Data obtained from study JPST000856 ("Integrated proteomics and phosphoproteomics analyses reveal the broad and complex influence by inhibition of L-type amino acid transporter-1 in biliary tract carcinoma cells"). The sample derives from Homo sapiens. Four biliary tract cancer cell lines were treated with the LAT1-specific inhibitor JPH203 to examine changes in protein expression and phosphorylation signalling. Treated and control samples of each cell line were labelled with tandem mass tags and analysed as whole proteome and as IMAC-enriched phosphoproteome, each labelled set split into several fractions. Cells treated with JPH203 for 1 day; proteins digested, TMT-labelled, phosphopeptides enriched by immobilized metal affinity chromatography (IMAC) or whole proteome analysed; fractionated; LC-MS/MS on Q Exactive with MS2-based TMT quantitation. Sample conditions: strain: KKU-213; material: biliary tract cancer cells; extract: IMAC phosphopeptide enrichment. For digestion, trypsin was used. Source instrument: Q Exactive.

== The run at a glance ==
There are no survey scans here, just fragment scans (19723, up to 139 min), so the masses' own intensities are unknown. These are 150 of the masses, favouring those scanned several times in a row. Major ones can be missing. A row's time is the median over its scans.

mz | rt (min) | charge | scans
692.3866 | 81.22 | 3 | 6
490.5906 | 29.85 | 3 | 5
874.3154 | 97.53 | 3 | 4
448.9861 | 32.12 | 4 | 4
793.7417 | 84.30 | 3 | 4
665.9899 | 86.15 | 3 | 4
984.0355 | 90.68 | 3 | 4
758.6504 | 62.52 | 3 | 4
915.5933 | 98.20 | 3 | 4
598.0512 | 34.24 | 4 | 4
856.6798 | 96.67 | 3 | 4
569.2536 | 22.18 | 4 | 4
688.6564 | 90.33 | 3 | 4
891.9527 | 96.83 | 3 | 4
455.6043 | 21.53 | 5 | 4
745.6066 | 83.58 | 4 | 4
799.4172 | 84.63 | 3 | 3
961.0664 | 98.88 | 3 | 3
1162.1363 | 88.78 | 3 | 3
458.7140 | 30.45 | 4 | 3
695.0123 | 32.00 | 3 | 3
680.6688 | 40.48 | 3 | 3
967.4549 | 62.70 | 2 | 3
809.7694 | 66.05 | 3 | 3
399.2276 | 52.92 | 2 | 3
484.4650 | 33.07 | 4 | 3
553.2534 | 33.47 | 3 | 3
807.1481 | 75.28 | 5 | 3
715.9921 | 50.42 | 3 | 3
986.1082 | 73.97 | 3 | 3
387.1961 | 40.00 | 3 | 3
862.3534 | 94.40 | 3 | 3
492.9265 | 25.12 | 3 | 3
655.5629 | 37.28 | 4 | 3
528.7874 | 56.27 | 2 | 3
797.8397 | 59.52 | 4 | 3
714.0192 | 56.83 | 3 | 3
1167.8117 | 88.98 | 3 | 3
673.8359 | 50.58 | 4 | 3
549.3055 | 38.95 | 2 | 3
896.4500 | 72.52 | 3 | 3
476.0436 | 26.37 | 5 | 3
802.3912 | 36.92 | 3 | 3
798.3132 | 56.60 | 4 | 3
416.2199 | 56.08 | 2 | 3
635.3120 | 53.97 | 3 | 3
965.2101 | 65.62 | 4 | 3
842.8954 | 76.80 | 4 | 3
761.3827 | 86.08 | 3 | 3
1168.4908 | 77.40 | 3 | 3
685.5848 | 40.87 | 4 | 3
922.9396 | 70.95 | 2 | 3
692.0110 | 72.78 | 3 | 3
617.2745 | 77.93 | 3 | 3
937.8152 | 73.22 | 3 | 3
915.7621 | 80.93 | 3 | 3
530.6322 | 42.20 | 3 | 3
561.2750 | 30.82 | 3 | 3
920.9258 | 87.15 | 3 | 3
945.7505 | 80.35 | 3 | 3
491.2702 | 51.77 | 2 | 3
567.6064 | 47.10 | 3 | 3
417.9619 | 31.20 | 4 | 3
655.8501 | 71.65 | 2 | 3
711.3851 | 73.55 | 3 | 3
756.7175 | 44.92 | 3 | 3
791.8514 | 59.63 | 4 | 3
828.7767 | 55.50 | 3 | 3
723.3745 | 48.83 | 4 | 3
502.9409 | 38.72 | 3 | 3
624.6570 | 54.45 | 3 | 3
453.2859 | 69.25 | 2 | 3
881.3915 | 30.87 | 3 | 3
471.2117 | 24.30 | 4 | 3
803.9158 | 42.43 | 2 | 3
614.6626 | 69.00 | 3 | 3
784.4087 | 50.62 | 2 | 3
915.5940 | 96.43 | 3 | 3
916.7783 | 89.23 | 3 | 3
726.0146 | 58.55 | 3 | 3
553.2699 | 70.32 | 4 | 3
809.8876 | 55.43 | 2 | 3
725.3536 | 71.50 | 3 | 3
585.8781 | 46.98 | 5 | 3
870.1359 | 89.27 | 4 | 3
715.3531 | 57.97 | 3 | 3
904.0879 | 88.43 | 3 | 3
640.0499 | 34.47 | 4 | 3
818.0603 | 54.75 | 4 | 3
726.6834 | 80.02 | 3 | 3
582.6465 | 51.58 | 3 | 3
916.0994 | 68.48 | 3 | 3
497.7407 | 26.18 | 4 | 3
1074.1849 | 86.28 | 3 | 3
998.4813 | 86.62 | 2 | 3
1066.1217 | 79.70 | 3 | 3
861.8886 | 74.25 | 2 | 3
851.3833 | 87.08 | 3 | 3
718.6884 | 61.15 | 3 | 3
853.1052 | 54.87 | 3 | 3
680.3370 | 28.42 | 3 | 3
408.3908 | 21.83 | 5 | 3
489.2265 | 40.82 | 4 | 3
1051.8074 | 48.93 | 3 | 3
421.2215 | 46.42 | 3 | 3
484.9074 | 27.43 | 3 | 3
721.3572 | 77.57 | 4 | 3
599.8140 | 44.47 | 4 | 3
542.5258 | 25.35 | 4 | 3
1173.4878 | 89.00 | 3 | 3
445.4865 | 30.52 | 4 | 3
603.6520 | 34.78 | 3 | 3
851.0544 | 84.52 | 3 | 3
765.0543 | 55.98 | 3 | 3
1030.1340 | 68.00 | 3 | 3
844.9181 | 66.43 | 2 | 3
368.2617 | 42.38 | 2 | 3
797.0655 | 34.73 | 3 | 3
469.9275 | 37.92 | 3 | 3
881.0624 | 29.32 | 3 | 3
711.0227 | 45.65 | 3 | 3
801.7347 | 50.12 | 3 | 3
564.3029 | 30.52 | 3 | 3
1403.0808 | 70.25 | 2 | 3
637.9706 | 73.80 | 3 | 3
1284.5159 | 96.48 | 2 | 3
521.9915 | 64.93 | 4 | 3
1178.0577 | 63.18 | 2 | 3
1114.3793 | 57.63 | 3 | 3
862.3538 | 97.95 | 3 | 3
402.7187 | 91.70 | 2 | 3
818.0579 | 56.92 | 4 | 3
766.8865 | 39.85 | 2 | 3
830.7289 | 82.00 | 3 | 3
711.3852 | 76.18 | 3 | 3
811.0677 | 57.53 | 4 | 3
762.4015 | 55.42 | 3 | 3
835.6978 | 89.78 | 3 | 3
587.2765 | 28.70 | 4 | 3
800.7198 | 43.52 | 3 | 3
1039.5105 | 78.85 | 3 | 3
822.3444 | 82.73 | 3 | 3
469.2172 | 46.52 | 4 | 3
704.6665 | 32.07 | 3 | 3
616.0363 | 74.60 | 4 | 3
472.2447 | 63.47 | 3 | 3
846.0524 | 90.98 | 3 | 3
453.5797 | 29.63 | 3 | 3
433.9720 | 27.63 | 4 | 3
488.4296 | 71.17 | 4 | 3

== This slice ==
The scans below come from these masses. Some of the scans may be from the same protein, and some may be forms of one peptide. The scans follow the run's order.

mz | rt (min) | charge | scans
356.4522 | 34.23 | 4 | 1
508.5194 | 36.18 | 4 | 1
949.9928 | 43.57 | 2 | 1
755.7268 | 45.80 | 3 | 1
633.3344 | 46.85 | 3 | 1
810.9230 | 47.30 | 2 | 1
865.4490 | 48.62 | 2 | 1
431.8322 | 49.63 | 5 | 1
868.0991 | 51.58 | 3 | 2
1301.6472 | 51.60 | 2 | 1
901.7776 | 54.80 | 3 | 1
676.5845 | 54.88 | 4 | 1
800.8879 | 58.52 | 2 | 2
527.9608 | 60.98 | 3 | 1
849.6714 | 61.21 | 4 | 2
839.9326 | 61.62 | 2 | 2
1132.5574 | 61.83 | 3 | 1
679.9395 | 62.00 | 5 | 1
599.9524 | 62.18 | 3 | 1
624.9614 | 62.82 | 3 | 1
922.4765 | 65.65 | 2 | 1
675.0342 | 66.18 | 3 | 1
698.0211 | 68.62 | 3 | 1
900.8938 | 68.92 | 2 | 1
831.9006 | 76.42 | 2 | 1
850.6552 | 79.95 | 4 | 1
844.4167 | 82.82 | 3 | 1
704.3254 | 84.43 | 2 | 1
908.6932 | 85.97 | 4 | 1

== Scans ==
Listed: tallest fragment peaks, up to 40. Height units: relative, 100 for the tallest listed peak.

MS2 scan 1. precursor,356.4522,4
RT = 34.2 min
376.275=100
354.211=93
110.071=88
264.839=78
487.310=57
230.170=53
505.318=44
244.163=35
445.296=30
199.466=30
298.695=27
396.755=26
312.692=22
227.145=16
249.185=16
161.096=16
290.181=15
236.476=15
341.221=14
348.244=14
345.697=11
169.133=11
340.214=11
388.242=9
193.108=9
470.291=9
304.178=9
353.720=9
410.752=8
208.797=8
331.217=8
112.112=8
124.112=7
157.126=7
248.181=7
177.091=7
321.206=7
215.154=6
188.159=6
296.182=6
Peak annotations:
376.275  y(1)
505.318  y(2)
331.217  b(1)
244.163  b(2) 2+
312.692  b(3) 2+
208.797  b(3) 3+
487.310  y(2)-H2O
470.291  b(2)-NH3
304.178  b(3)-NH3 2+
354.211  b(4)-H3PO4 2+
410.752  b(5)-H3PO4 2+
110.071  H immonium
230.170  whole tag
Sequence: [TMT6plex]-TRHT[Phospho]LEK[TMT6plex] (prob. 99%)
Protein: Caveolae-associated protein 1 (CAVIN1, Q6NZI2)

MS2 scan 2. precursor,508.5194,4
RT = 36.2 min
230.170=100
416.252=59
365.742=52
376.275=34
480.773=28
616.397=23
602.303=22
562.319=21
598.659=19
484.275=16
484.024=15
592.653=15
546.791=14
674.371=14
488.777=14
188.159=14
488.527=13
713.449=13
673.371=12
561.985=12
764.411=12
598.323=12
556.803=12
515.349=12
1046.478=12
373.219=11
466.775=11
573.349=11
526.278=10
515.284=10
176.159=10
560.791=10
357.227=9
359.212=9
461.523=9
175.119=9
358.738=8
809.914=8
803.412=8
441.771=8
Peak annotations:
376.275  y(1)
365.742  y(4) 2+
359.212  b(1)
358.738  b(2) 2+
416.252  b(3) 2+
480.773  b(4) 2+
560.791  b(5) 2+
515.349  y(2)-NH3
616.397  y(3)-NH3
713.449  y(4)-NH3
357.227  y(4)-NH3 2+
602.303  b(6)-H3PO4 2+
484.024  precursor-H3PO4 4+
230.170  whole tag
484.275  precursor-H3PO4 4+ M+1
Sequence: [TMT6plex]-EK[TMT6plex]DEC[Carbamidomethyl]T[Phospho]PTRK[TMT6plex] (prob. 99%)
Protein: U2 snRNP-associated SURP motif-containing protein (U2SURP, O15042)

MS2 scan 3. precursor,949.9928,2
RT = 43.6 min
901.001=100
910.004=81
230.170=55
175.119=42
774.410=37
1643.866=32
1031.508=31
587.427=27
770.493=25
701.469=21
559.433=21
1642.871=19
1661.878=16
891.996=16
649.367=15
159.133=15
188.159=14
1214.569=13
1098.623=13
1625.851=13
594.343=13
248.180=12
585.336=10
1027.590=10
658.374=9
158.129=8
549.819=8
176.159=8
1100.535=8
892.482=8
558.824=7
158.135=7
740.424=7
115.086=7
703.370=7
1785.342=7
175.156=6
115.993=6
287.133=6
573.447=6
Peak annotations:
175.119  y(1)
703.370  y(6)
774.410  y(7)
1031.508  y(10)
587.427  b(1)
701.469  b(2)
287.133  y(2)-NH3
1100.535  y(11)-H3PO4
1214.569  y(12)-H3PO4
770.493  b(3)-H3PO4
1027.590  b(6)-H3PO4
1098.623  b(7)-H3PO4
549.819  b(7)-H3PO4 2+
585.336  b(8)-H3PO4 2+
649.367  b(9)-H3PO4 2+
559.433  a(1)
901.001  precursor-H3PO4 2+
230.170  whole tag
Sequence: [TMT6plex]-K[TMT6plex]NS[Phospho]GAEAAQLSER (prob. 99%)
Protein: NHS-like protein 1 (NHSL1, Q5SYE7)

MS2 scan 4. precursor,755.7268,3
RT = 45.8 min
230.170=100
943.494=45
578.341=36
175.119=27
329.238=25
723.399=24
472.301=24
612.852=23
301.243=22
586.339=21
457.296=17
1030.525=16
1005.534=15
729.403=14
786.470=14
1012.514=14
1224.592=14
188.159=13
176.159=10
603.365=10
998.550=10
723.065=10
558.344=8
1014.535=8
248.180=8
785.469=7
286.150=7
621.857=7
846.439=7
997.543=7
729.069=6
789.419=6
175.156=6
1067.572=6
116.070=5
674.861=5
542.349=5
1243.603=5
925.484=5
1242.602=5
Peak annotations:
175.119  y(1)
789.419  y(7)
846.439  y(8)
943.494  y(9)
329.238  b(1)
457.296  b(2)
586.339  b(3)
472.301  b(4) 2+
578.341  b(6) 2+
286.150  y(2)-NH3
925.484  y(9)-H2O
1012.514  y(10)-H3PO4
1224.592  y(12)-H3PO4
612.852  b(7)-H3PO4 2+
301.243  a(1)
558.344  a(3)
723.065  precursor-H3PO4 3+
230.170  whole tag
723.399  precursor-H3PO4 3+ M+1
Sequence: [TMT6plex]-VQEK[TMT6plex]PDS[Phospho]PGGSTQIQR (prob. 99%)
Protein: Unconventional myosin-IXb (MYO9B, Q13459)

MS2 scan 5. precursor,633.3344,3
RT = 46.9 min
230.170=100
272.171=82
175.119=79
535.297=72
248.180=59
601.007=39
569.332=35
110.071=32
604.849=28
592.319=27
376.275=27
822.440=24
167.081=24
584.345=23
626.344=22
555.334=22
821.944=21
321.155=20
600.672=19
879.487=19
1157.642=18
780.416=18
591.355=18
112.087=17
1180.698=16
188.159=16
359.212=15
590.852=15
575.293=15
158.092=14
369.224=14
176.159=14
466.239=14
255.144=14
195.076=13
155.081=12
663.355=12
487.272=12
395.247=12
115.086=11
Peak annotations:
175.119  y(1)
272.171  y(2)
359.212  b(1)
487.272  b(3)
569.332  b(9) 2+
604.849  b(10) 2+
158.092  y(1)-NH3
255.144  y(2)-NH3
592.319  y(6)-H3PO4
663.355  y(7)-H3PO4
1157.642  y(12)-H3PO4
626.344  b(4)-NH3
780.416  b(6)-NH3
879.487  b(7)-NH3
600.672  precursor-H3PO4 3+
112.087  R-NH3 immonium
230.170  whole tag
601.007  precursor-H3PO4 3+ M+1
Sequence: [TMT6plex]-EAGRPGVLQAPPGS[Phospho]PR (prob. 90%)
Protein: Trinucleotide repeat-containing gene 18 protein (TNRC18, O15417)

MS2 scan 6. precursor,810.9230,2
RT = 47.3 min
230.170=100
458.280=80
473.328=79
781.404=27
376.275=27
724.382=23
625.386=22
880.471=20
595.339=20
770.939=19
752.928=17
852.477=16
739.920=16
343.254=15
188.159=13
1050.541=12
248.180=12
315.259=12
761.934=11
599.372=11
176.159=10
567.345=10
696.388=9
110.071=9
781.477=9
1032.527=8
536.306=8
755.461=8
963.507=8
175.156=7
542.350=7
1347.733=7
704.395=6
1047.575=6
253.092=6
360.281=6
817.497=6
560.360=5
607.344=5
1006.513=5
Peak annotations:
376.275  y(1)
473.328  y(2)
343.254  b(1)
458.280  b(2)
595.339  b(3)
724.382  b(4)
781.404  b(5)
880.471  b(6)
542.350  y(3)-H3PO4
963.507  b(7)-H2O
1050.541  b(8)-H3PO4
315.259  a(1)
567.345  a(3)
696.388  a(4)
852.477  a(6)
761.934  precursor-H3PO4 2+
253.092  internal DH
110.071  H immonium
230.170  whole tag
Sequence: [TMT6plex]-LDHEGVTS[Phospho]PK[TMT6plex] (prob. 55%); alternatively [TMT6plex]-LDHEGVT[Phospho]SPK[TMT6plex] (prob. 45%)
The site of the modification is ambiguous.
Protein: Trinucleotide repeat-containing gene 18 protein (TNRC18, O15417) (or a close relative)

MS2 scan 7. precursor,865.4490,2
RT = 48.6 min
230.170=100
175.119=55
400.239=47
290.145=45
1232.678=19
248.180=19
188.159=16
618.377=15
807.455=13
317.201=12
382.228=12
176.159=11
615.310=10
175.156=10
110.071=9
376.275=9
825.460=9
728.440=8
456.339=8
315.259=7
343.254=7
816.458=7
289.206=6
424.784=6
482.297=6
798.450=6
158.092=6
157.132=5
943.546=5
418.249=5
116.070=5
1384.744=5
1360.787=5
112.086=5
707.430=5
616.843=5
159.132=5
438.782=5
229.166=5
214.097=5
Peak annotations:
175.119  y(1)
290.145  y(2)
615.310  y(5)
1232.678  y(8)
616.843  y(8) 2+
317.201  b(1)
158.092  y(1)-NH3
400.239  b(2)-H3PO4
289.206  a(1)
816.458  precursor-H3PO4 2+
618.377  internal PYK[TMT6plex]
943.546  internal PYK[TMT6plex]PID
112.086  R-NH3 immonium
230.170  whole tag
Sequence: [TMT6plex]-ST[Phospho]PYK[TMT6plex]PIDDR (prob. 98%)
Protein: ATPase family gene 2 protein homolog A (AFG2A, Q8NB90)

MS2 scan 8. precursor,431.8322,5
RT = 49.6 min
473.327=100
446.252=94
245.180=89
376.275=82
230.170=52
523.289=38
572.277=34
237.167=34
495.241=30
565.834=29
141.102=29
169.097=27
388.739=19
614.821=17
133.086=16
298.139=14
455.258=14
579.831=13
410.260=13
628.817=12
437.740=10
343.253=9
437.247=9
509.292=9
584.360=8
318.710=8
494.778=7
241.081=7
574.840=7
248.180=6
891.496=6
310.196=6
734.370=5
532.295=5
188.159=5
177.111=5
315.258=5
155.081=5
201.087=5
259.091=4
Peak annotations:
376.275  y(1)
473.327  y(2)
237.167  y(2) 2+
343.253  b(1)
318.710  b(3) 2+
495.241  b(6) 2+
572.277  b(8) 2+
628.817  b(9) 2+
584.360  y(3)-H2O
310.196  b(3)-NH3 2+
388.739  b(5)-H3PO4 2+
891.496  b(6)-H3PO4
446.252  b(6)-H3PO4 2+
494.778  b(7)-H3PO4 2+
523.289  b(8)-H3PO4 2+
579.831  b(9)-H3PO4 2+
315.258  a(1)
141.102  internal PA-CO
155.081  internal PG
169.097  internal PA
201.087  internal AE
241.081  internal EE-H2O
259.091  internal EE
298.139  internal PAE
230.170  whole tag
Sequence: [TMT6plex]-IHRAS[Phospho]DPGLPAEEPK[TMT6plex] (prob. 99%)
Protein: Multifunctional protein CAD (CAD, P27708)

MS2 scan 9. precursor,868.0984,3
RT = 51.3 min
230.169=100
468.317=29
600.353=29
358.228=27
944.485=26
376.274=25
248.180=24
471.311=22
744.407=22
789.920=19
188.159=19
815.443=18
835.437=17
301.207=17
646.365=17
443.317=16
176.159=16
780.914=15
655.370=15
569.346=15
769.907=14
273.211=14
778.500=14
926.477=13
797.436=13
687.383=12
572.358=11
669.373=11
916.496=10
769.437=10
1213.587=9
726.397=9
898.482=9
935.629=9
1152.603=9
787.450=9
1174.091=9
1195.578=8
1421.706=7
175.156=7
Peak annotations:
376.274  y(1)
935.629  y(4)
468.317  y(4) 2+
301.207  b(1)
358.228  b(2)
471.311  b(3)
600.353  b(4)
687.383  b(5)
744.407  b(6)
815.443  b(7)
944.485  b(8)
1213.587  b(11)
646.365  y(8)-H3PO4 2+
780.914  y(11)-H3PO4 2+
669.373  b(5)-H2O
726.397  b(6)-H2O
797.436  b(7)-H2O
926.477  b(8)-H2O
1195.578  b(11)-H2O
273.211  a(1)
443.317  a(3)
572.358  a(4)
787.450  a(7)
916.496  a(8)
835.437  precursor-H3PO4 3+
230.169  whole tag
Sequence: [TMT6plex]-AGLESGAEPGDGDS[Phospho]DTTK[TMT6plex]K[TMT6plex] (prob. 98%)
Protein: H/ACA ribonucleoprotein complex subunit DKC1 (DKC1, O60832)

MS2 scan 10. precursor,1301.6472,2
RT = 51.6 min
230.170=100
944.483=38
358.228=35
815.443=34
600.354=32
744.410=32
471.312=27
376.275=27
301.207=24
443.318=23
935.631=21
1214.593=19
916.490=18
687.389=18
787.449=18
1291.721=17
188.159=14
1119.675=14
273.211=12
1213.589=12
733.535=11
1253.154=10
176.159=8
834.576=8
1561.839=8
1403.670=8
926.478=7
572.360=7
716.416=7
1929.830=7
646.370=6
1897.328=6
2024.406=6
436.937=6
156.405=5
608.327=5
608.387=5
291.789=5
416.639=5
Same neutral mass as scan 9, in a different charge state and at about the same time. The peaks in common include scan 9's b(4), b(5), b(6), b(7), b(8), b(11), y(1) and y(4).
Peak annotations:
376.275  y(1)
733.535  y(2)
834.576  y(3)
935.631  y(4)
301.207  b(1)
358.228  b(2)
471.312  b(3)
600.354  b(4)
687.389  b(5)
744.410  b(6)
815.443  b(7)
944.483  b(8)
1213.589  b(11)
1119.675  y(6)-H3PO4
1291.721  y(8)-H3PO4
926.478  b(8)-H2O
273.211  a(1)
443.318  a(3)
572.360  a(4)
716.416  a(6)
787.449  a(7)
916.490  a(8)
230.170  whole tag
Sequence: [TMT6plex]-AGLESGAEPGDGDS[Phospho]DTTK[TMT6plex]K[TMT6plex] (prob. 98%)
Protein: H/ACA ribonucleoprotein complex subunit DKC1 (DKC1, O60832)

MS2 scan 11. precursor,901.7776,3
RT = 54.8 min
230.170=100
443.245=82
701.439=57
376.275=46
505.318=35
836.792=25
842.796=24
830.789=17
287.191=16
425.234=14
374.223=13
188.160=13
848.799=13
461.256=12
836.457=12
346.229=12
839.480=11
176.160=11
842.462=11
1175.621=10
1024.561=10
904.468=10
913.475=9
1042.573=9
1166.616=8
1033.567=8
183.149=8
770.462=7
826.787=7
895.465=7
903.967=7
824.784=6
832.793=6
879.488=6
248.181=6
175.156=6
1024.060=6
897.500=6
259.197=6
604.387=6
Peak annotations:
376.275  y(1)
505.318  y(2)
604.387  y(3)
701.439  y(4)
287.191  b(1)
374.223  b(2)
461.256  b(3)
770.462  y(5)-H3PO4
443.245  b(3)-H2O
897.500  b(7)-NH3
259.197  a(1)
346.229  a(2)
230.170  whole tag
Sequence: [TMT6plex]-GSSPSIRPIQGSQGSS[Phospho]S[Phospho]PVEK[TMT6plex] (prob. 30%); alternatively [TMT6plex]-GSSPSIRPIQGS[Phospho]QGSSS[Phospho]PVEK[TMT6plex] (prob. 25%); alternatively [TMT6plex]-GSSPSIRPIQGSQGS[Phospho]SS[Phospho]PVEK[TMT6plex] (prob. 20%)
The site of the modification is ambiguous.
Protein: Ubiquitin carboxyl-terminal hydrolase BAP1 (BAP1, Q92560), if the peptide is right

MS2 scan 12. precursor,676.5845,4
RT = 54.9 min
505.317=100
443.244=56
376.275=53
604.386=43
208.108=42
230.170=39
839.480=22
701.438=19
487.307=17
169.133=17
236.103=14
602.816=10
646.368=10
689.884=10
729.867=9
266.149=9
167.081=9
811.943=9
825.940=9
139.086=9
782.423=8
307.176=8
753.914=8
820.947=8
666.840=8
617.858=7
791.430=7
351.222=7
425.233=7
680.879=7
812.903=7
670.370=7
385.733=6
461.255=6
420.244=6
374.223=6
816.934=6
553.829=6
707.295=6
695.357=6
Peak annotations:
376.275  y(1)
505.317  y(2)
604.386  y(3)
701.438  y(4)
351.222  y(4) 2+
374.223  b(2)
602.816  b(9) 2+
666.840  b(10) 2+
695.357  b(11) 2+
487.307  y(2)-H2O
385.733  y(5)-H3PO4 2+
443.244  b(3)-H3PO4
707.295  b(5)-H2O
553.829  b(9)-H3PO4 2+
617.858  b(10)-H3PO4 2+
646.368  b(11)-H3PO4 2+
689.884  b(12)-H3PO4 2+
729.867  b(12)-H2O 2+
753.914  b(13)-H3PO4 2+
782.423  b(14)-H3PO4 2+
825.940  b(15)-H3PO4 2+
230.170  whole tag
Sequence: [TMT6plex]-GSS[Phospho]PSIRPIQGSQGSSS[Phospho]PVEK[TMT6plex] (prob. 60%); alternatively [TMT6plex]-GSSPS[Phospho]IRPIQGSQGSSS[Phospho]PVEK[TMT6plex] (prob. 30%); alternatively [TMT6plex]-GSS[Phospho]PSIRPIQGSQGSS[Phospho]SPVEK[TMT6plex] (prob. 5%)
The site of the modification is ambiguous.
Protein: Ubiquitin carboxyl-terminal hydrolase BAP1 (BAP1, Q92560)

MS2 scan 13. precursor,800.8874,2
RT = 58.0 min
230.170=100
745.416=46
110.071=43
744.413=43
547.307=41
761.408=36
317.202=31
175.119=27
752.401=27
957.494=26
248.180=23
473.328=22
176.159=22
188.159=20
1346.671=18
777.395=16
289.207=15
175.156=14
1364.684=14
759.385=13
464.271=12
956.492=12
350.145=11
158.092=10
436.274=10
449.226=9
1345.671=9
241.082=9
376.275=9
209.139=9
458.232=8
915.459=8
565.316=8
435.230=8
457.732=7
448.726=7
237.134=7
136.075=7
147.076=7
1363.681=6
Peak annotations:
175.119  y(1)
744.413  y(6)
956.492  y(8)
317.202  b(1)
464.271  b(2)
158.092  y(1)-NH3
547.307  b(3)-H3PO4
759.385  b(5)-H3PO4
448.726  b(6)-H3PO4 2+
289.207  a(1)
436.274  a(2)
350.145  internal PDH
110.071  H immonium
136.075  Y immonium
230.170  whole tag
Sequence: [TMT6plex]-SFT[Phospho]PDHVVYAR (prob. 99%)
Protein: Caveolae-associated protein 1 (CAVIN1, Q6NZI2)

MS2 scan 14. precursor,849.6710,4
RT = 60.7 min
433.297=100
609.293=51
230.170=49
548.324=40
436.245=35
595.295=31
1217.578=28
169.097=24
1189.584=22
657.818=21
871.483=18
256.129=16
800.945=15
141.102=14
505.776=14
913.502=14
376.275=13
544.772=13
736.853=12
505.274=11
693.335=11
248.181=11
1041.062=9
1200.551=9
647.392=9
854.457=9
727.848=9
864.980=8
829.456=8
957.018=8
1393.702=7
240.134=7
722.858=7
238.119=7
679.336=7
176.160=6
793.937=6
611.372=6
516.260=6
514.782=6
Peak annotations:
376.275  y(1)
433.297  y(2)
548.324  y(3)
647.392  y(4)
871.483  b(5)
436.245  b(5) 2+
516.260  b(6) 2+
544.772  b(7) 2+
1217.578  b(8)
609.293  b(8) 2+
657.818  b(9) 2+
693.335  b(10) 2+
736.853  b(11) 2+
793.937  y(13)-H3PO4 2+
829.456  y(14)-H3PO4 2+
864.980  y(15)-H3PO4 2+
913.502  y(16)-H3PO4 2+
957.018  y(17)-H3PO4 2+
1041.062  y(19)-H3PO4 2+
611.372  b(3)-NH3
854.457  b(5)-NH3
1200.551  b(8)-NH3
727.848  b(11)-H2O 2+
1189.584  a(8)
141.102  internal PA-CO
169.097  internal PA
238.119  internal PAS-H2O
240.134  internal PAA
256.129  internal PAS
230.170  whole tag
Sequence: [TMT6plex]-LREQDC[Carbamidomethyl]GEPASPAASIS[Phospho]RLSGEQVDGK[TMT6plex] (prob. 35%); alternatively [TMT6plex]-LREQDC[Carbamidomethyl]GEPASPAASISRLS[Phospho]GEQVDGK[TMT6plex] (prob. 30%); alternatively [TMT6plex]-LREQDC[Carbamidomethyl]GEPASPAAS[Phospho]ISRLSGEQVDGK[TMT6plex] (prob. 30%)
The site of the modification is ambiguous.
Protein: Frizzled-6 (FZD6, O60353)

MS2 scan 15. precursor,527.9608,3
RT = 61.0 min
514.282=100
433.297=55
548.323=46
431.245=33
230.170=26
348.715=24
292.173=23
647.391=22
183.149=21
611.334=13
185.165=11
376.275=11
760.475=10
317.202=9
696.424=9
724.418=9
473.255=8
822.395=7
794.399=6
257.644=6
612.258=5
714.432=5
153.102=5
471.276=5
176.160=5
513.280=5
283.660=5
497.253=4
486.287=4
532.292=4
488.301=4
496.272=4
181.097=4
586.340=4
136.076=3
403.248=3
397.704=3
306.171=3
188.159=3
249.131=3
Peak annotations:
376.275  y(1)
433.297  y(2)
548.323  y(3)
647.391  y(4)
760.475  y(5)
317.202  b(1)
431.245  b(2)
612.258  b(3)
822.395  b(5)
514.282  b(3)-H3PO4
611.334  b(4)-H3PO4
724.418  b(5)-H3PO4
403.248  a(2)
794.399  a(5)
230.170  whole tag
Sequence: [TMT6plex]-SNT[Phospho]PILVDGK[TMT6plex] (prob. 99%)
Protein: Glucose-6-phosphate isomerase (GPI, P06744)

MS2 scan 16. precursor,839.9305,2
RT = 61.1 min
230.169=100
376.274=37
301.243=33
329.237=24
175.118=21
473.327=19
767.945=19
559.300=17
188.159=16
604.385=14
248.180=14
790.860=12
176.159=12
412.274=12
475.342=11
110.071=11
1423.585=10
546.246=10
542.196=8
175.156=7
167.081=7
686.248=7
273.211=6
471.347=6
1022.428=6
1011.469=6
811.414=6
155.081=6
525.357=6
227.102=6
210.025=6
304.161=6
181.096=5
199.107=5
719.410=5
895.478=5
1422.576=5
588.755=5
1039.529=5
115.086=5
Peak annotations:
376.274  y(1)
475.342  y(2)
604.385  y(3)
719.410  y(4)
329.237  b(1)
412.274  b(2)-CH4SO
525.357  b(3)-CH4SO
1011.469  b(6)-CH4SO
301.243  a(1)
230.169  whole tag
Sequence: [TMT6plex]-VM[Oxidation]IY[Phospho]QDEVK[TMT6plex] (prob. 99%)
Protein: Caveolae-associated protein 1 (CAVIN1, Q6NZI2)

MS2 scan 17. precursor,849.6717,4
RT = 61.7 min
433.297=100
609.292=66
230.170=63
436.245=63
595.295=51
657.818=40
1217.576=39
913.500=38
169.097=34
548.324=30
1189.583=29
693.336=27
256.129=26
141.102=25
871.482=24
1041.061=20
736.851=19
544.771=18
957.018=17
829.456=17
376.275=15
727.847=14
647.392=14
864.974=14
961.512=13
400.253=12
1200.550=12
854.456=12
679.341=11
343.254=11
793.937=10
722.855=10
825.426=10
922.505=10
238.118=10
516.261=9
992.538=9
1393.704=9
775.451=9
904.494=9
Peak annotations:
376.275  y(1)
433.297  y(2)
548.324  y(3)
647.392  y(4)
775.451  y(5)
904.494  y(6)
961.512  y(7)
343.254  b(1)
871.482  b(5)
436.245  b(5) 2+
516.261  b(6) 2+
544.771  b(7) 2+
1217.576  b(8)
609.292  b(8) 2+
657.818  b(9) 2+
693.336  b(10) 2+
736.851  b(11) 2+
793.937  y(13)-H3PO4 2+
829.456  y(14)-H3PO4 2+
864.974  y(15)-H3PO4 2+
913.500  y(16)-H3PO4 2+
957.018  y(17)-H3PO4 2+
992.538  y(18)-H3PO4 2+
1041.061  y(19)-H3PO4 2+
854.456  b(5)-NH3
1200.550  b(8)-NH3
727.847  b(11)-H2O 2+
1189.583  a(8)
141.102  internal PA-CO
169.097  internal PA
238.118  internal PAS-H2O
256.129  internal PAS
230.170  whole tag
Sequence: [TMT6plex]-LREQDC[Carbamidomethyl]GEPASPAASIS[Phospho]RLSGEQVDGK[TMT6plex] (prob. 35%); alternatively [TMT6plex]-LREQDC[Carbamidomethyl]GEPASPAAS[Phospho]ISRLSGEQVDGK[TMT6plex] (prob. 30%); alternatively [TMT6plex]-LREQDC[Carbamidomethyl]GEPASPAASISRLS[Phospho]GEQVDGK[TMT6plex] (prob. 30%)
The site of the modification is ambiguous.
Protein: Frizzled-6 (FZD6, O60353)

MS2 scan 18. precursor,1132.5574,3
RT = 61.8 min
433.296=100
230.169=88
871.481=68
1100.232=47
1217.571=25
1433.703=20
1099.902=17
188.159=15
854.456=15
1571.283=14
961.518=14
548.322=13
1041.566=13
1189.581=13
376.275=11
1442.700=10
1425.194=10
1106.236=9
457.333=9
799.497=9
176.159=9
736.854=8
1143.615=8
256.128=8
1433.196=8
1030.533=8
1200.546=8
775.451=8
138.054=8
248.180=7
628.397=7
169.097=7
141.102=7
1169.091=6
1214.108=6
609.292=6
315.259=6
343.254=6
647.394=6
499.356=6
Peak annotations:
376.275  y(1)
433.296  y(2)
548.322  y(3)
647.394  y(4)
775.451  y(5)
961.518  y(7)
343.254  b(1)
499.356  b(2)
628.397  b(3)
871.481  b(5)
1217.571  b(8)
609.292  b(8) 2+
736.854  b(11) 2+
1030.533  y(8)-H3PO4
1143.615  y(9)-H3PO4
1214.108  y(22)-H3PO4 2+
854.456  b(5)-NH3
1200.546  b(8)-NH3
1169.091  b(20)-H3PO4 2+
1433.196  b(25)-H3PO4 2+
315.259  a(1)
1189.581  a(8)
1099.902  precursor-H3PO4 3+
141.102  internal PA-CO
169.097  internal PA
256.128  internal PAS
230.169  whole tag
1100.232  precursor-H3PO4 3+ M+1
1433.703  b(25)-H3PO4 2+ M+1
Sequence: [TMT6plex]-LREQDC[Carbamidomethyl]GEPASPAASISRLS[Phospho]GEQVDGK[TMT6plex] (prob. 80%); alternatively [TMT6plex]-LREQDC[Carbamidomethyl]GEPASPAASIS[Phospho]RLSGEQVDGK[TMT6plex] (prob. 10%); alternatively [TMT6plex]-LREQDC[Carbamidomethyl]GEPASPAAS[Phospho]ISRLSGEQVDGK[TMT6plex] (prob. 10%)
The site of the modification is ambiguous.
Protein: Frizzled-6 (FZD6, O60353)

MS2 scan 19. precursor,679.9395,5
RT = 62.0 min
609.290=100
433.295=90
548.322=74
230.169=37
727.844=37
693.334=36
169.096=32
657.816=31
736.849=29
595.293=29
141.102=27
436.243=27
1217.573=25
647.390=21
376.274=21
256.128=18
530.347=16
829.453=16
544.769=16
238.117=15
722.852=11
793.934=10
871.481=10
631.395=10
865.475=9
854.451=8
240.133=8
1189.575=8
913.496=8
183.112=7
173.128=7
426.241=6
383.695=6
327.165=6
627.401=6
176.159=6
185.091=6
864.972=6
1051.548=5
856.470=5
Peak annotations:
376.274  y(1)
433.295  y(2)
548.322  y(3)
647.390  y(4)
871.481  b(5)
436.243  b(5) 2+
544.769  b(7) 2+
1217.573  b(8)
609.290  b(8) 2+
657.816  b(9) 2+
693.334  b(10) 2+
736.849  b(11) 2+
793.934  y(13)-H3PO4 2+
829.453  y(14)-H3PO4 2+
864.972  y(15)-H3PO4 2+
913.496  y(16)-H3PO4 2+
854.451  b(5)-NH3
727.844  b(11)-H2O 2+
1189.575  a(8)
141.102  internal PA-CO
169.096  internal PA
185.091  internal SP
238.117  internal PAS-H2O
240.133  internal PAA
256.128  internal PAS
327.165  internal ASPA
230.169  whole tag
865.475  y(15)-H3PO4 2+ M+1
Sequence: [TMT6plex]-LREQDC[Carbamidomethyl]GEPASPAASIS[Phospho]RLSGEQVDGK[TMT6plex] (prob. 35%); alternatively [TMT6plex]-LREQDC[Carbamidomethyl]GEPASPAASISRLS[Phospho]GEQVDGK[TMT6plex] (prob. 30%); alternatively [TMT6plex]-LREQDC[Carbamidomethyl]GEPASPAAS[Phospho]ISRLSGEQVDGK[TMT6plex] (prob. 30%)
The site of the modification is ambiguous.
Protein: Frizzled-6 (FZD6, O60353)

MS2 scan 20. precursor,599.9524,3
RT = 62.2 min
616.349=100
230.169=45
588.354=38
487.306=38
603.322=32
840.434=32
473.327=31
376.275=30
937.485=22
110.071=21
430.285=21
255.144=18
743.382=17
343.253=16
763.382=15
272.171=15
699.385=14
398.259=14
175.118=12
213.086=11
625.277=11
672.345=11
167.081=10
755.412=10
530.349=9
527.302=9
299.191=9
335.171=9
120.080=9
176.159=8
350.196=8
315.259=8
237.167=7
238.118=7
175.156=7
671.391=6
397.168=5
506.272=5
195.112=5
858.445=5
Peak annotations:
175.118  y(1)
272.171  y(2)
506.272  y(4)
603.322  y(5)
343.253  b(1)
430.285  b(2)
487.306  b(3)
616.349  b(4)
763.382  b(5)
255.144  y(2)-NH3
672.345  y(6)-H3PO4
743.382  y(7)-H3PO4
840.434  y(8)-H3PO4
937.485  y(9)-H3PO4
699.385  b(5)-CH4SO
315.259  a(1)
588.354  a(4)
195.112  internal PP
120.080  F immonium
230.169  whole tag
Sequence: [TMT6plex]-LSGEM[Oxidation]PPAS[Phospho]PSFPR (prob. 99%)
Protein: Lethal(3)malignant brain tumor-like protein 3 (L3MBTL3, Q96JM7)

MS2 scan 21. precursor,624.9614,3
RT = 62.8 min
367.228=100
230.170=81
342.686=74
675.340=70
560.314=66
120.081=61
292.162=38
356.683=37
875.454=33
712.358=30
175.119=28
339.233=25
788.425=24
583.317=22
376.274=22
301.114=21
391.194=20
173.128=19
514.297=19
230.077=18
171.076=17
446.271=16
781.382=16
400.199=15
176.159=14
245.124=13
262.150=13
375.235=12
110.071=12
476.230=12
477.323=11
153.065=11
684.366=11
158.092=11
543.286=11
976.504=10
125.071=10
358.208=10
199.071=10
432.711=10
Peak annotations:
175.119  y(1)
262.150  y(2)
375.235  y(3)
446.271  y(4)
560.314  y(5)
675.340  y(6)
788.425  y(7)
875.454  y(8)
976.504  y(9)
367.228  b(1)
514.297  b(2)
158.092  y(1)-NH3
245.124  y(2)-NH3
358.208  y(3)-NH3
543.286  y(5)-NH3
583.317  b(3)-H3PO4
292.162  b(3)-H3PO4 2+
712.358  b(4)-H3PO4
356.683  b(4)-H3PO4 2+
400.199  b(5)-H3PO4 2+
339.233  a(1)
230.077  internal DN
301.114  internal DNA
110.071  H immonium
120.081  F immonium
230.170  whole tag
Sequence: [TMT6plex]-HFS[Phospho]ESTSIDNALSR (prob. 98%)
Protein: Exophilin-5 (EXPH5, Q8NEV8)

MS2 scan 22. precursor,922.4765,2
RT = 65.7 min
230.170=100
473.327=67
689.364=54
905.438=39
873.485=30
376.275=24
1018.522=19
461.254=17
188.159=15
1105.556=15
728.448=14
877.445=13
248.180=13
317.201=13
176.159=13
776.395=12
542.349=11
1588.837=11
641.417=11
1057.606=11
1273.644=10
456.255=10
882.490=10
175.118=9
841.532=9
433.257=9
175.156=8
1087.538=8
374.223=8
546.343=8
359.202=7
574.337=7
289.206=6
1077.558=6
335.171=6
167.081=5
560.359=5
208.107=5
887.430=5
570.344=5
Peak annotations:
376.275  y(1)
473.327  y(2)
317.201  b(1)
374.223  b(2)
461.254  b(3)
574.337  b(4)
689.364  b(5)
776.395  b(6)
905.438  b(7)
1018.522  b(8)
1105.556  b(9)
542.349  y(3)-H3PO4
641.417  y(4)-H3PO4
728.448  y(5)-H3PO4
841.532  y(6)-H3PO4
1057.606  y(8)-H3PO4
887.430  b(7)-H2O
1087.538  b(9)-H2O
1273.644  b(11)-H3PO4
289.206  a(1)
433.257  a(3)
546.343  a(4)
877.445  a(7)
1077.558  a(9)
873.485  precursor-H3PO4 2+
230.170  whole tag
Sequence: [TMT6plex]-SGSLDSELSVS[Phospho]PK[TMT6plex] (prob. 98%)
Protein: A-kinase anchor protein 13 (AKAP13, Q12802)

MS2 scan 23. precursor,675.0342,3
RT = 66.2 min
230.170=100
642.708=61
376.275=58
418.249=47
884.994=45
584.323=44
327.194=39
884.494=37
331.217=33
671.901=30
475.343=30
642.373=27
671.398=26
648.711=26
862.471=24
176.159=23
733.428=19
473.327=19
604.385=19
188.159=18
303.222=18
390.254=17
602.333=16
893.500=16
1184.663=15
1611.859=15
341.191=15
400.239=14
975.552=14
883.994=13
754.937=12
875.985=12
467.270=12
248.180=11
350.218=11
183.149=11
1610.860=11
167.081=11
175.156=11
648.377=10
Peak annotations:
376.275  y(1)
475.343  y(2)
604.385  y(3)
733.428  y(4)
862.471  y(5)
975.552  y(6)
671.398  y(9) 2+
331.217  b(1)
418.249  b(2)
400.239  b(2)-H2O
584.323  b(4)-H3PO4
303.222  a(1)
390.254  a(2)
642.373  precursor-H3PO4 3+
230.170  whole tag
642.708  precursor-H3PO4 3+ M+1
671.901  y(9) 2+ M+1
Sequence: [TMT6plex]-TSPS[Phospho]PIRIEEEVK[TMT6plex] (prob. 98%)
Protein: Histone acetyltransferase KAT6B (KAT6B, Q8WYB5)

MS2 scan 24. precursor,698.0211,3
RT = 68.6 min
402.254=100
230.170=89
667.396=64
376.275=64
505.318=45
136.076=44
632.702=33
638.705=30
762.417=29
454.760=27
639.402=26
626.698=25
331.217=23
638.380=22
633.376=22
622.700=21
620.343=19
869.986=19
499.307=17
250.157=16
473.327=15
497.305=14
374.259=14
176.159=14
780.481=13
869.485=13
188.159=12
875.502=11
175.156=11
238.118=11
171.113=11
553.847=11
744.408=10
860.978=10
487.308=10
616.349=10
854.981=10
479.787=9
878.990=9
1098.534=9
Peak annotations:
376.275  y(1)
505.318  y(2)
633.376  y(3)
762.417  y(4)
875.502  y(5)
487.308  y(2)-H2O
616.349  y(3)-NH3
744.408  y(4)-H2O
499.307  b(3)-H3PO4
230.170  whole tag
Sequence: [TMT6plex]-SLS[Phospho]RPS[Phospho]SLIEQEK[TMT6plex] (prob. 35%); alternatively [TMT6plex]-SLS[Phospho]RPSS[Phospho]LIEQEK[TMT6plex] (prob. 35%); alternatively [TMT6plex]-S[Phospho]LSRPS[Phospho]SLIEQEK[TMT6plex] (prob. 10%); alternatively [TMT6plex]-S[Phospho]LSRPSS[Phospho]LIEQEK[TMT6plex] (prob. 10%)
The site of the modification is ambiguous.
Protein: A-kinase anchor protein 13 (AKAP13, Q12802)

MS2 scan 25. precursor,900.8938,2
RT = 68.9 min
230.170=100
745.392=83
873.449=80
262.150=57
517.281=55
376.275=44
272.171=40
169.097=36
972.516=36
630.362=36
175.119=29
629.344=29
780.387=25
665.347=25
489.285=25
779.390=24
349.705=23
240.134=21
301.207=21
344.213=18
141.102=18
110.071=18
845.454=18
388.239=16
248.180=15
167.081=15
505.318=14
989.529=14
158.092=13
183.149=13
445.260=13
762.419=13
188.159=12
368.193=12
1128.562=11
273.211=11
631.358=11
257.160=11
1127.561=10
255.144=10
Peak annotations:
175.119  y(1)
262.150  y(2)
344.213  b(1)
445.260  b(2)
158.092  y(1)-NH3
230.170  whole tag
Sequence: [TMT6plex]-NTFGS[Phospho]TSLC[Carbamidomethyl]FDSR (prob. 50%); alternatively [TMT6plex]-NTFGST[Phospho]SLC[Carbamidomethyl]FDSR (prob. 20%); alternatively [TMT6plex]-NTFGSTS[Phospho]LC[Carbamidomethyl]FDSR (prob. 15%)
The site of the modification is ambiguous.
Protein: Exophilin-5 (EXPH5, Q8NEV8)

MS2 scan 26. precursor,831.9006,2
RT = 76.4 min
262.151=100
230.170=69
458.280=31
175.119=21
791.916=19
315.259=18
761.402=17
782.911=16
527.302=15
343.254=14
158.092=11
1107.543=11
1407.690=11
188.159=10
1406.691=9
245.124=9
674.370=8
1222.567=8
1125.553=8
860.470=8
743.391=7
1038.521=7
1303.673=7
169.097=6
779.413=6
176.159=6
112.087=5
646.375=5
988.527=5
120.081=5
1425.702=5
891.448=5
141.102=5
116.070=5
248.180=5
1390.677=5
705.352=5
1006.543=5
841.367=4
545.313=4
Peak annotations:
175.119  y(1)
262.151  y(2)
705.352  y(6)
891.448  y(8)
1038.521  y(9)
343.254  b(1)
458.280  b(2)
158.092  y(1)-NH3
245.124  y(2)-NH3
1107.543  y(10)-H3PO4
1222.567  y(11)-H3PO4
527.302  b(3)-H3PO4
674.370  b(4)-H3PO4
761.402  b(5)-H3PO4
841.367  b(5)-H2O
860.470  b(6)-H3PO4
988.527  b(7)-H3PO4
1303.673  b(10)-H3PO4
315.259  a(1)
782.911  precursor-H3PO4 2+
112.087  R-NH3 immonium
120.081  F immonium
230.170  whole tag
Sequence: [TMT6plex]-IDS[Phospho]FSVQSLDSR (prob. 99%)
Protein: TATA element modulatory factor (TMF1, P82094)

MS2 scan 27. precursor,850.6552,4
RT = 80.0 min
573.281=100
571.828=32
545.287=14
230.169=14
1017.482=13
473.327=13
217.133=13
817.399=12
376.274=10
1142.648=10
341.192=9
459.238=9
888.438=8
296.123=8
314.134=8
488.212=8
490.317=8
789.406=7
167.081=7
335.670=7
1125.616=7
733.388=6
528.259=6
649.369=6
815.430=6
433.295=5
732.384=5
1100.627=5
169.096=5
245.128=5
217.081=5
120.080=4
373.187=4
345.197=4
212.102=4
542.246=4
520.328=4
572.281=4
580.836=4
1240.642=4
Peak annotations:
345.197  b(1)
459.238  b(3)
573.281  b(4)
817.399  b(6)
888.438  b(7)
1017.482  b(8)
341.192  y(3)-H3PO4
528.259  y(8)-NH3 2+
1142.648  y(10)-H3PO4
571.828  y(10)-H3PO4 2+
815.430  y(14)-H3PO4 2+
545.287  a(4)
789.406  a(6)
169.096  internal PA
212.102  internal NP
217.081  internal SE
217.133  internal PF-CO
245.128  internal PF
296.123  internal EPS-H2O
314.134  internal EPS
373.187  internal PFQ
488.212  internal PFQD
542.246  internal PSELD
120.080  F immonium
230.169  whole tag
Sequence: [TMT6plex]-DGGNPFAEPSELDNPFQDPAVIQHRPS[Phospho]R (prob. 90%)
Protein: Secretory carrier-associated membrane protein 3 (SCAMP3, O14828)

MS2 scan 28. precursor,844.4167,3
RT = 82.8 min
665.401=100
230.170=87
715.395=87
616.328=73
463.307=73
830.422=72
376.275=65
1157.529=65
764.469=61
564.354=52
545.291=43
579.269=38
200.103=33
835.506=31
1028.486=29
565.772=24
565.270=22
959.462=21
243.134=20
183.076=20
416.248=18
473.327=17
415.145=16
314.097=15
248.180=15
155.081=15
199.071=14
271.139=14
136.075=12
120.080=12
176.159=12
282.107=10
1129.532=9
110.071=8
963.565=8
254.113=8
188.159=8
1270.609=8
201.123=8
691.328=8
Peak annotations:
376.275  y(1)
463.307  y(2)
564.354  y(3)
665.401  y(4)
764.469  y(5)
835.506  y(6)
963.565  y(7)
416.248  b(1)
545.291  b(2)
616.328  b(3)
715.395  b(4)
830.422  b(5)
959.462  b(6)
1028.486  b(7)-H3PO4
1157.529  b(8)-H3PO4
1270.609  b(9)-H3PO4
200.103  internal AQ
201.123  internal VT
243.134  internal EL
271.139  internal AQA
230.170  whole tag
Sequence: [TMT6plex]-WEAVDES[Phospho]ELEAQAVTTSK[TMT6plex] (prob. 99%)
Protein: U2 snRNP-associated SURP motif-containing protein (U2SURP, O15042)

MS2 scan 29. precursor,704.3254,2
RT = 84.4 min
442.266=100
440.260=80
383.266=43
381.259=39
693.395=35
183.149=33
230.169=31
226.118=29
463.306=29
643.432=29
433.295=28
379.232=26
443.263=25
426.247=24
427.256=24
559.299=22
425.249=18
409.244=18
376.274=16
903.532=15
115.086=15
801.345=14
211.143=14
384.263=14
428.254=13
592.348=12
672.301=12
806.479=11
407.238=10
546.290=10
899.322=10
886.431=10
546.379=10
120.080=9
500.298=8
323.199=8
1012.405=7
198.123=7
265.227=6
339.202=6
Peak annotations:
376.274  y(1)
463.306  y(2)
592.348  y(3)
230.169  whole tag
Sequence: [TMT6plex]-EEM[Oxidation]T[Phospho]ESK[TMT6plex] (prob. 90%)
Protein: U2 snRNP-associated SURP motif-containing protein (U2SURP, O15042)

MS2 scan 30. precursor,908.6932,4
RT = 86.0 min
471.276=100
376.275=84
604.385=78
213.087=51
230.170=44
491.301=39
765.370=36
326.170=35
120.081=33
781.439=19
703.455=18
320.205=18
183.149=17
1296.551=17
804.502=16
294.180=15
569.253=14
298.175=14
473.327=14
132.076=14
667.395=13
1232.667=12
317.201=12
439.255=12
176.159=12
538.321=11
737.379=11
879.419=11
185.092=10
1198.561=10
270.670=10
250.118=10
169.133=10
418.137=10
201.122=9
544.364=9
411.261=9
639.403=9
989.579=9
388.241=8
Peak annotations:
376.275  y(1)
491.301  y(2)
604.385  y(3)
703.455  y(4)
804.502  y(5)
989.579  y(7)
1232.667  y(9)
317.201  b(1)
388.241  b(2)
569.253  b(3)
765.370  b(5)
879.419  b(6)
1296.551  b(9)
294.180  y(3)-NH3 2+
471.276  b(3)-H3PO4
667.395  b(5)-H3PO4
781.439  b(6)-H3PO4
1198.561  b(9)-H3PO4
737.379  a(5)
185.092  internal PD-CO
201.122  internal TV
213.087  internal PD
326.170  internal PDI
418.137  internal C[Carbamidomethyl]EQ
439.255  internal PDIL
538.321  internal PDILV
230.170  whole tag
Sequence: [TMT6plex]-SAT[Phospho]PVNC[Carbamidomethyl]EQPDILVSST[Phospho]PINEGQTVLDK[TMT6plex] as its M+1 isotope (prob. 50%); alternatively [TMT6plex]-SAT[Phospho]PVNC[Carbamidomethyl]EQPDILVS[Phospho]STPINEGQTVLDK[TMT6plex] as its M+1 isotope (prob. 20%); alternatively [TMT6plex]-SAT[Phospho]PVNC[Carbamidomethyl]EQPDILVSS[Phospho]TPINEGQTVLDK[TMT6plex] as its M+1 isotope (prob. 20%)
The site of the modification is ambiguous.
Protein: TATA element modulatory factor (TMF1, P82094)

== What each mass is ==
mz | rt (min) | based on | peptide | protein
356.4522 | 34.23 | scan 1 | [TMT6plex]-TRHT[Phospho]LEK[TMT6plex] | CAVIN1
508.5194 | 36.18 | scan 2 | [TMT6plex]-EK[TMT6plex]DEC[Carbamidomethyl]T[Phospho]PTRK[TMT6plex] | U2SURP
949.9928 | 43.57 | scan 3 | [TMT6plex]-K[TMT6plex]NS[Phospho]GAEAAQLSER | NHSL1
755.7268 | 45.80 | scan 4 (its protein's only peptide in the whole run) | [TMT6plex]-VQEK[TMT6plex]PDS[Phospho]PGGSTQIQR | MYO9B (rests on one peptide)
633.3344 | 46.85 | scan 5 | [TMT6plex]-EAGRPGVLQAPPGS[Phospho]PR | TNRC18
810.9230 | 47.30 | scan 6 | [TMT6plex]-LDHEGVTS[Phospho]PK[TMT6plex] (site uncertain) | TNRC18 (or a close relative)
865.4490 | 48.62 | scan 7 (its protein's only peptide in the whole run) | [TMT6plex]-ST[Phospho]PYK[TMT6plex]PIDDR | AFG2A (rests on one peptide)
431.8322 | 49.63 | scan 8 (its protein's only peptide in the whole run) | [TMT6plex]-IHRAS[Phospho]DPGLPAEEPK[TMT6plex] | CAD (rests on one peptide)
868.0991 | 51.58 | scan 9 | [TMT6plex]-AGLESGAEPGDGDS[Phospho]DTTK[TMT6plex]K[TMT6plex] | DKC1
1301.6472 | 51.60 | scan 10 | [TMT6plex]-AGLESGAEPGDGDS[Phospho]DTTK[TMT6plex]K[TMT6plex] | DKC1
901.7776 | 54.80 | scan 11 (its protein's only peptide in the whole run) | [TMT6plex]-GSSPSIRPIQGSQGSS[Phospho]S[Phospho]PVEK[TMT6plex] (only a guess) | BAP1, if the peptide is right (rests on one peptide)
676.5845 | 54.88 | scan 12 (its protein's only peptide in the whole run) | [TMT6plex]-GSS[Phospho]PSIRPIQGSQGSSS[Phospho]PVEK[TMT6plex] (site uncertain) | BAP1 (rests on one peptide)
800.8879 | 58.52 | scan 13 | [TMT6plex]-SFT[Phospho]PDHVVYAR | CAVIN1
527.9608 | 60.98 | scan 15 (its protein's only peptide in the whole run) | [TMT6plex]-SNT[Phospho]PILVDGK[TMT6plex] | GPI (rests on one peptide)
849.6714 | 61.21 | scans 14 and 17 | [TMT6plex]-LREQDC[Carbamidomethyl]GEPASPAASIS[Phospho]RLSGEQVDGK[TMT6plex] (site uncertain) | FZD6
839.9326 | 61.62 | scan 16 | [TMT6plex]-VM[Oxidation]IY[Phospho]QDEVK[TMT6plex] | CAVIN1
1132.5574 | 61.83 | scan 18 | [TMT6plex]-LREQDC[Carbamidomethyl]GEPASPAASISRLS[Phospho]GEQVDGK[TMT6plex] (site uncertain) | FZD6
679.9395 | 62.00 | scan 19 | [TMT6plex]-LREQDC[Carbamidomethyl]GEPASPAASIS[Phospho]RLSGEQVDGK[TMT6plex] (site uncertain) | FZD6
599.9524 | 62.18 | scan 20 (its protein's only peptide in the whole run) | [TMT6plex]-LSGEM[Oxidation]PPAS[Phospho]PSFPR | L3MBTL3 (rests on one peptide)
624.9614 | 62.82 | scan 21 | [TMT6plex]-HFS[Phospho]ESTSIDNALSR | EXPH5
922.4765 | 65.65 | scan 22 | [TMT6plex]-SGSLDSELSVS[Phospho]PK[TMT6plex] | AKAP13
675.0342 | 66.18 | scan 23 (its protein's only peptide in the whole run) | [TMT6plex]-TSPS[Phospho]PIRIEEEVK[TMT6plex] | KAT6B (rests on one peptide)
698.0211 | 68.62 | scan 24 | [TMT6plex]-SLS[Phospho]RPS[Phospho]SLIEQEK[TMT6plex] (site uncertain) | AKAP13
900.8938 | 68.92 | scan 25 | [TMT6plex]-NTFGS[Phospho]TSLC[Carbamidomethyl]FDSR (site uncertain) | EXPH5
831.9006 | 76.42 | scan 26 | [TMT6plex]-IDS[Phospho]FSVQSLDSR | TMF1
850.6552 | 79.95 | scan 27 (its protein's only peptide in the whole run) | [TMT6plex]-DGGNPFAEPSELDNPFQDPAVIQHRPS[Phospho]R | SCAMP3 (rests on one peptide)
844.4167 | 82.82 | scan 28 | [TMT6plex]-WEAVDES[Phospho]ELEAQAVTTSK[TMT6plex] | U2SURP
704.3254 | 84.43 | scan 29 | [TMT6plex]-EEM[Oxidation]T[Phospho]ESK[TMT6plex] | U2SURP
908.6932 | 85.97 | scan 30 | [TMT6plex]-SAT[Phospho]PVNC[Carbamidomethyl]EQPDILVSST[Phospho]PINEGQTVLDK[TMT6plex] as its M+1 isotope (site uncertain) | TMF1

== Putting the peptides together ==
- Scans 1, 13 and 16: 3 peptides of Caveolae-associated protein 1 (CAVIN1, Q6NZI2). These scans cover residues 153-161, 266-272 and 300-310 of its 390 residues.
- Scans 2, 28 and 29: 3 peptides of U2 snRNP-associated SURP motif-containing protein (U2SURP, O15042). These scans cover residues 761-778, 823-829 and 914-923 of its 1029 residues.
- Scans 5 and 6: 2 peptides of Trinucleotide repeat-containing gene 18 protein (TNRC18, O15417). These scans cover residues 403-418 and 2464-2473 of its 2968 residues. 1 of the peptides could also come from a close relative.
- Scans 21 and 25: 2 peptides of Exophilin-5 (EXPH5, Q8NEV8). These scans cover residues 314-326 and 1819-1832 of its 1989 residues.
- Scans 22 and 24: 2 peptides of A-kinase anchor protein 13 (AKAP13, Q12802). These scans cover residues 2561-2573 and 2718-2730 of its 2813 residues.
- Scans 26 and 30: 2 peptides of TATA element modulatory factor (TMF1, P82094). These scans cover residues 326-337 and 399-426 of its 1093 residues.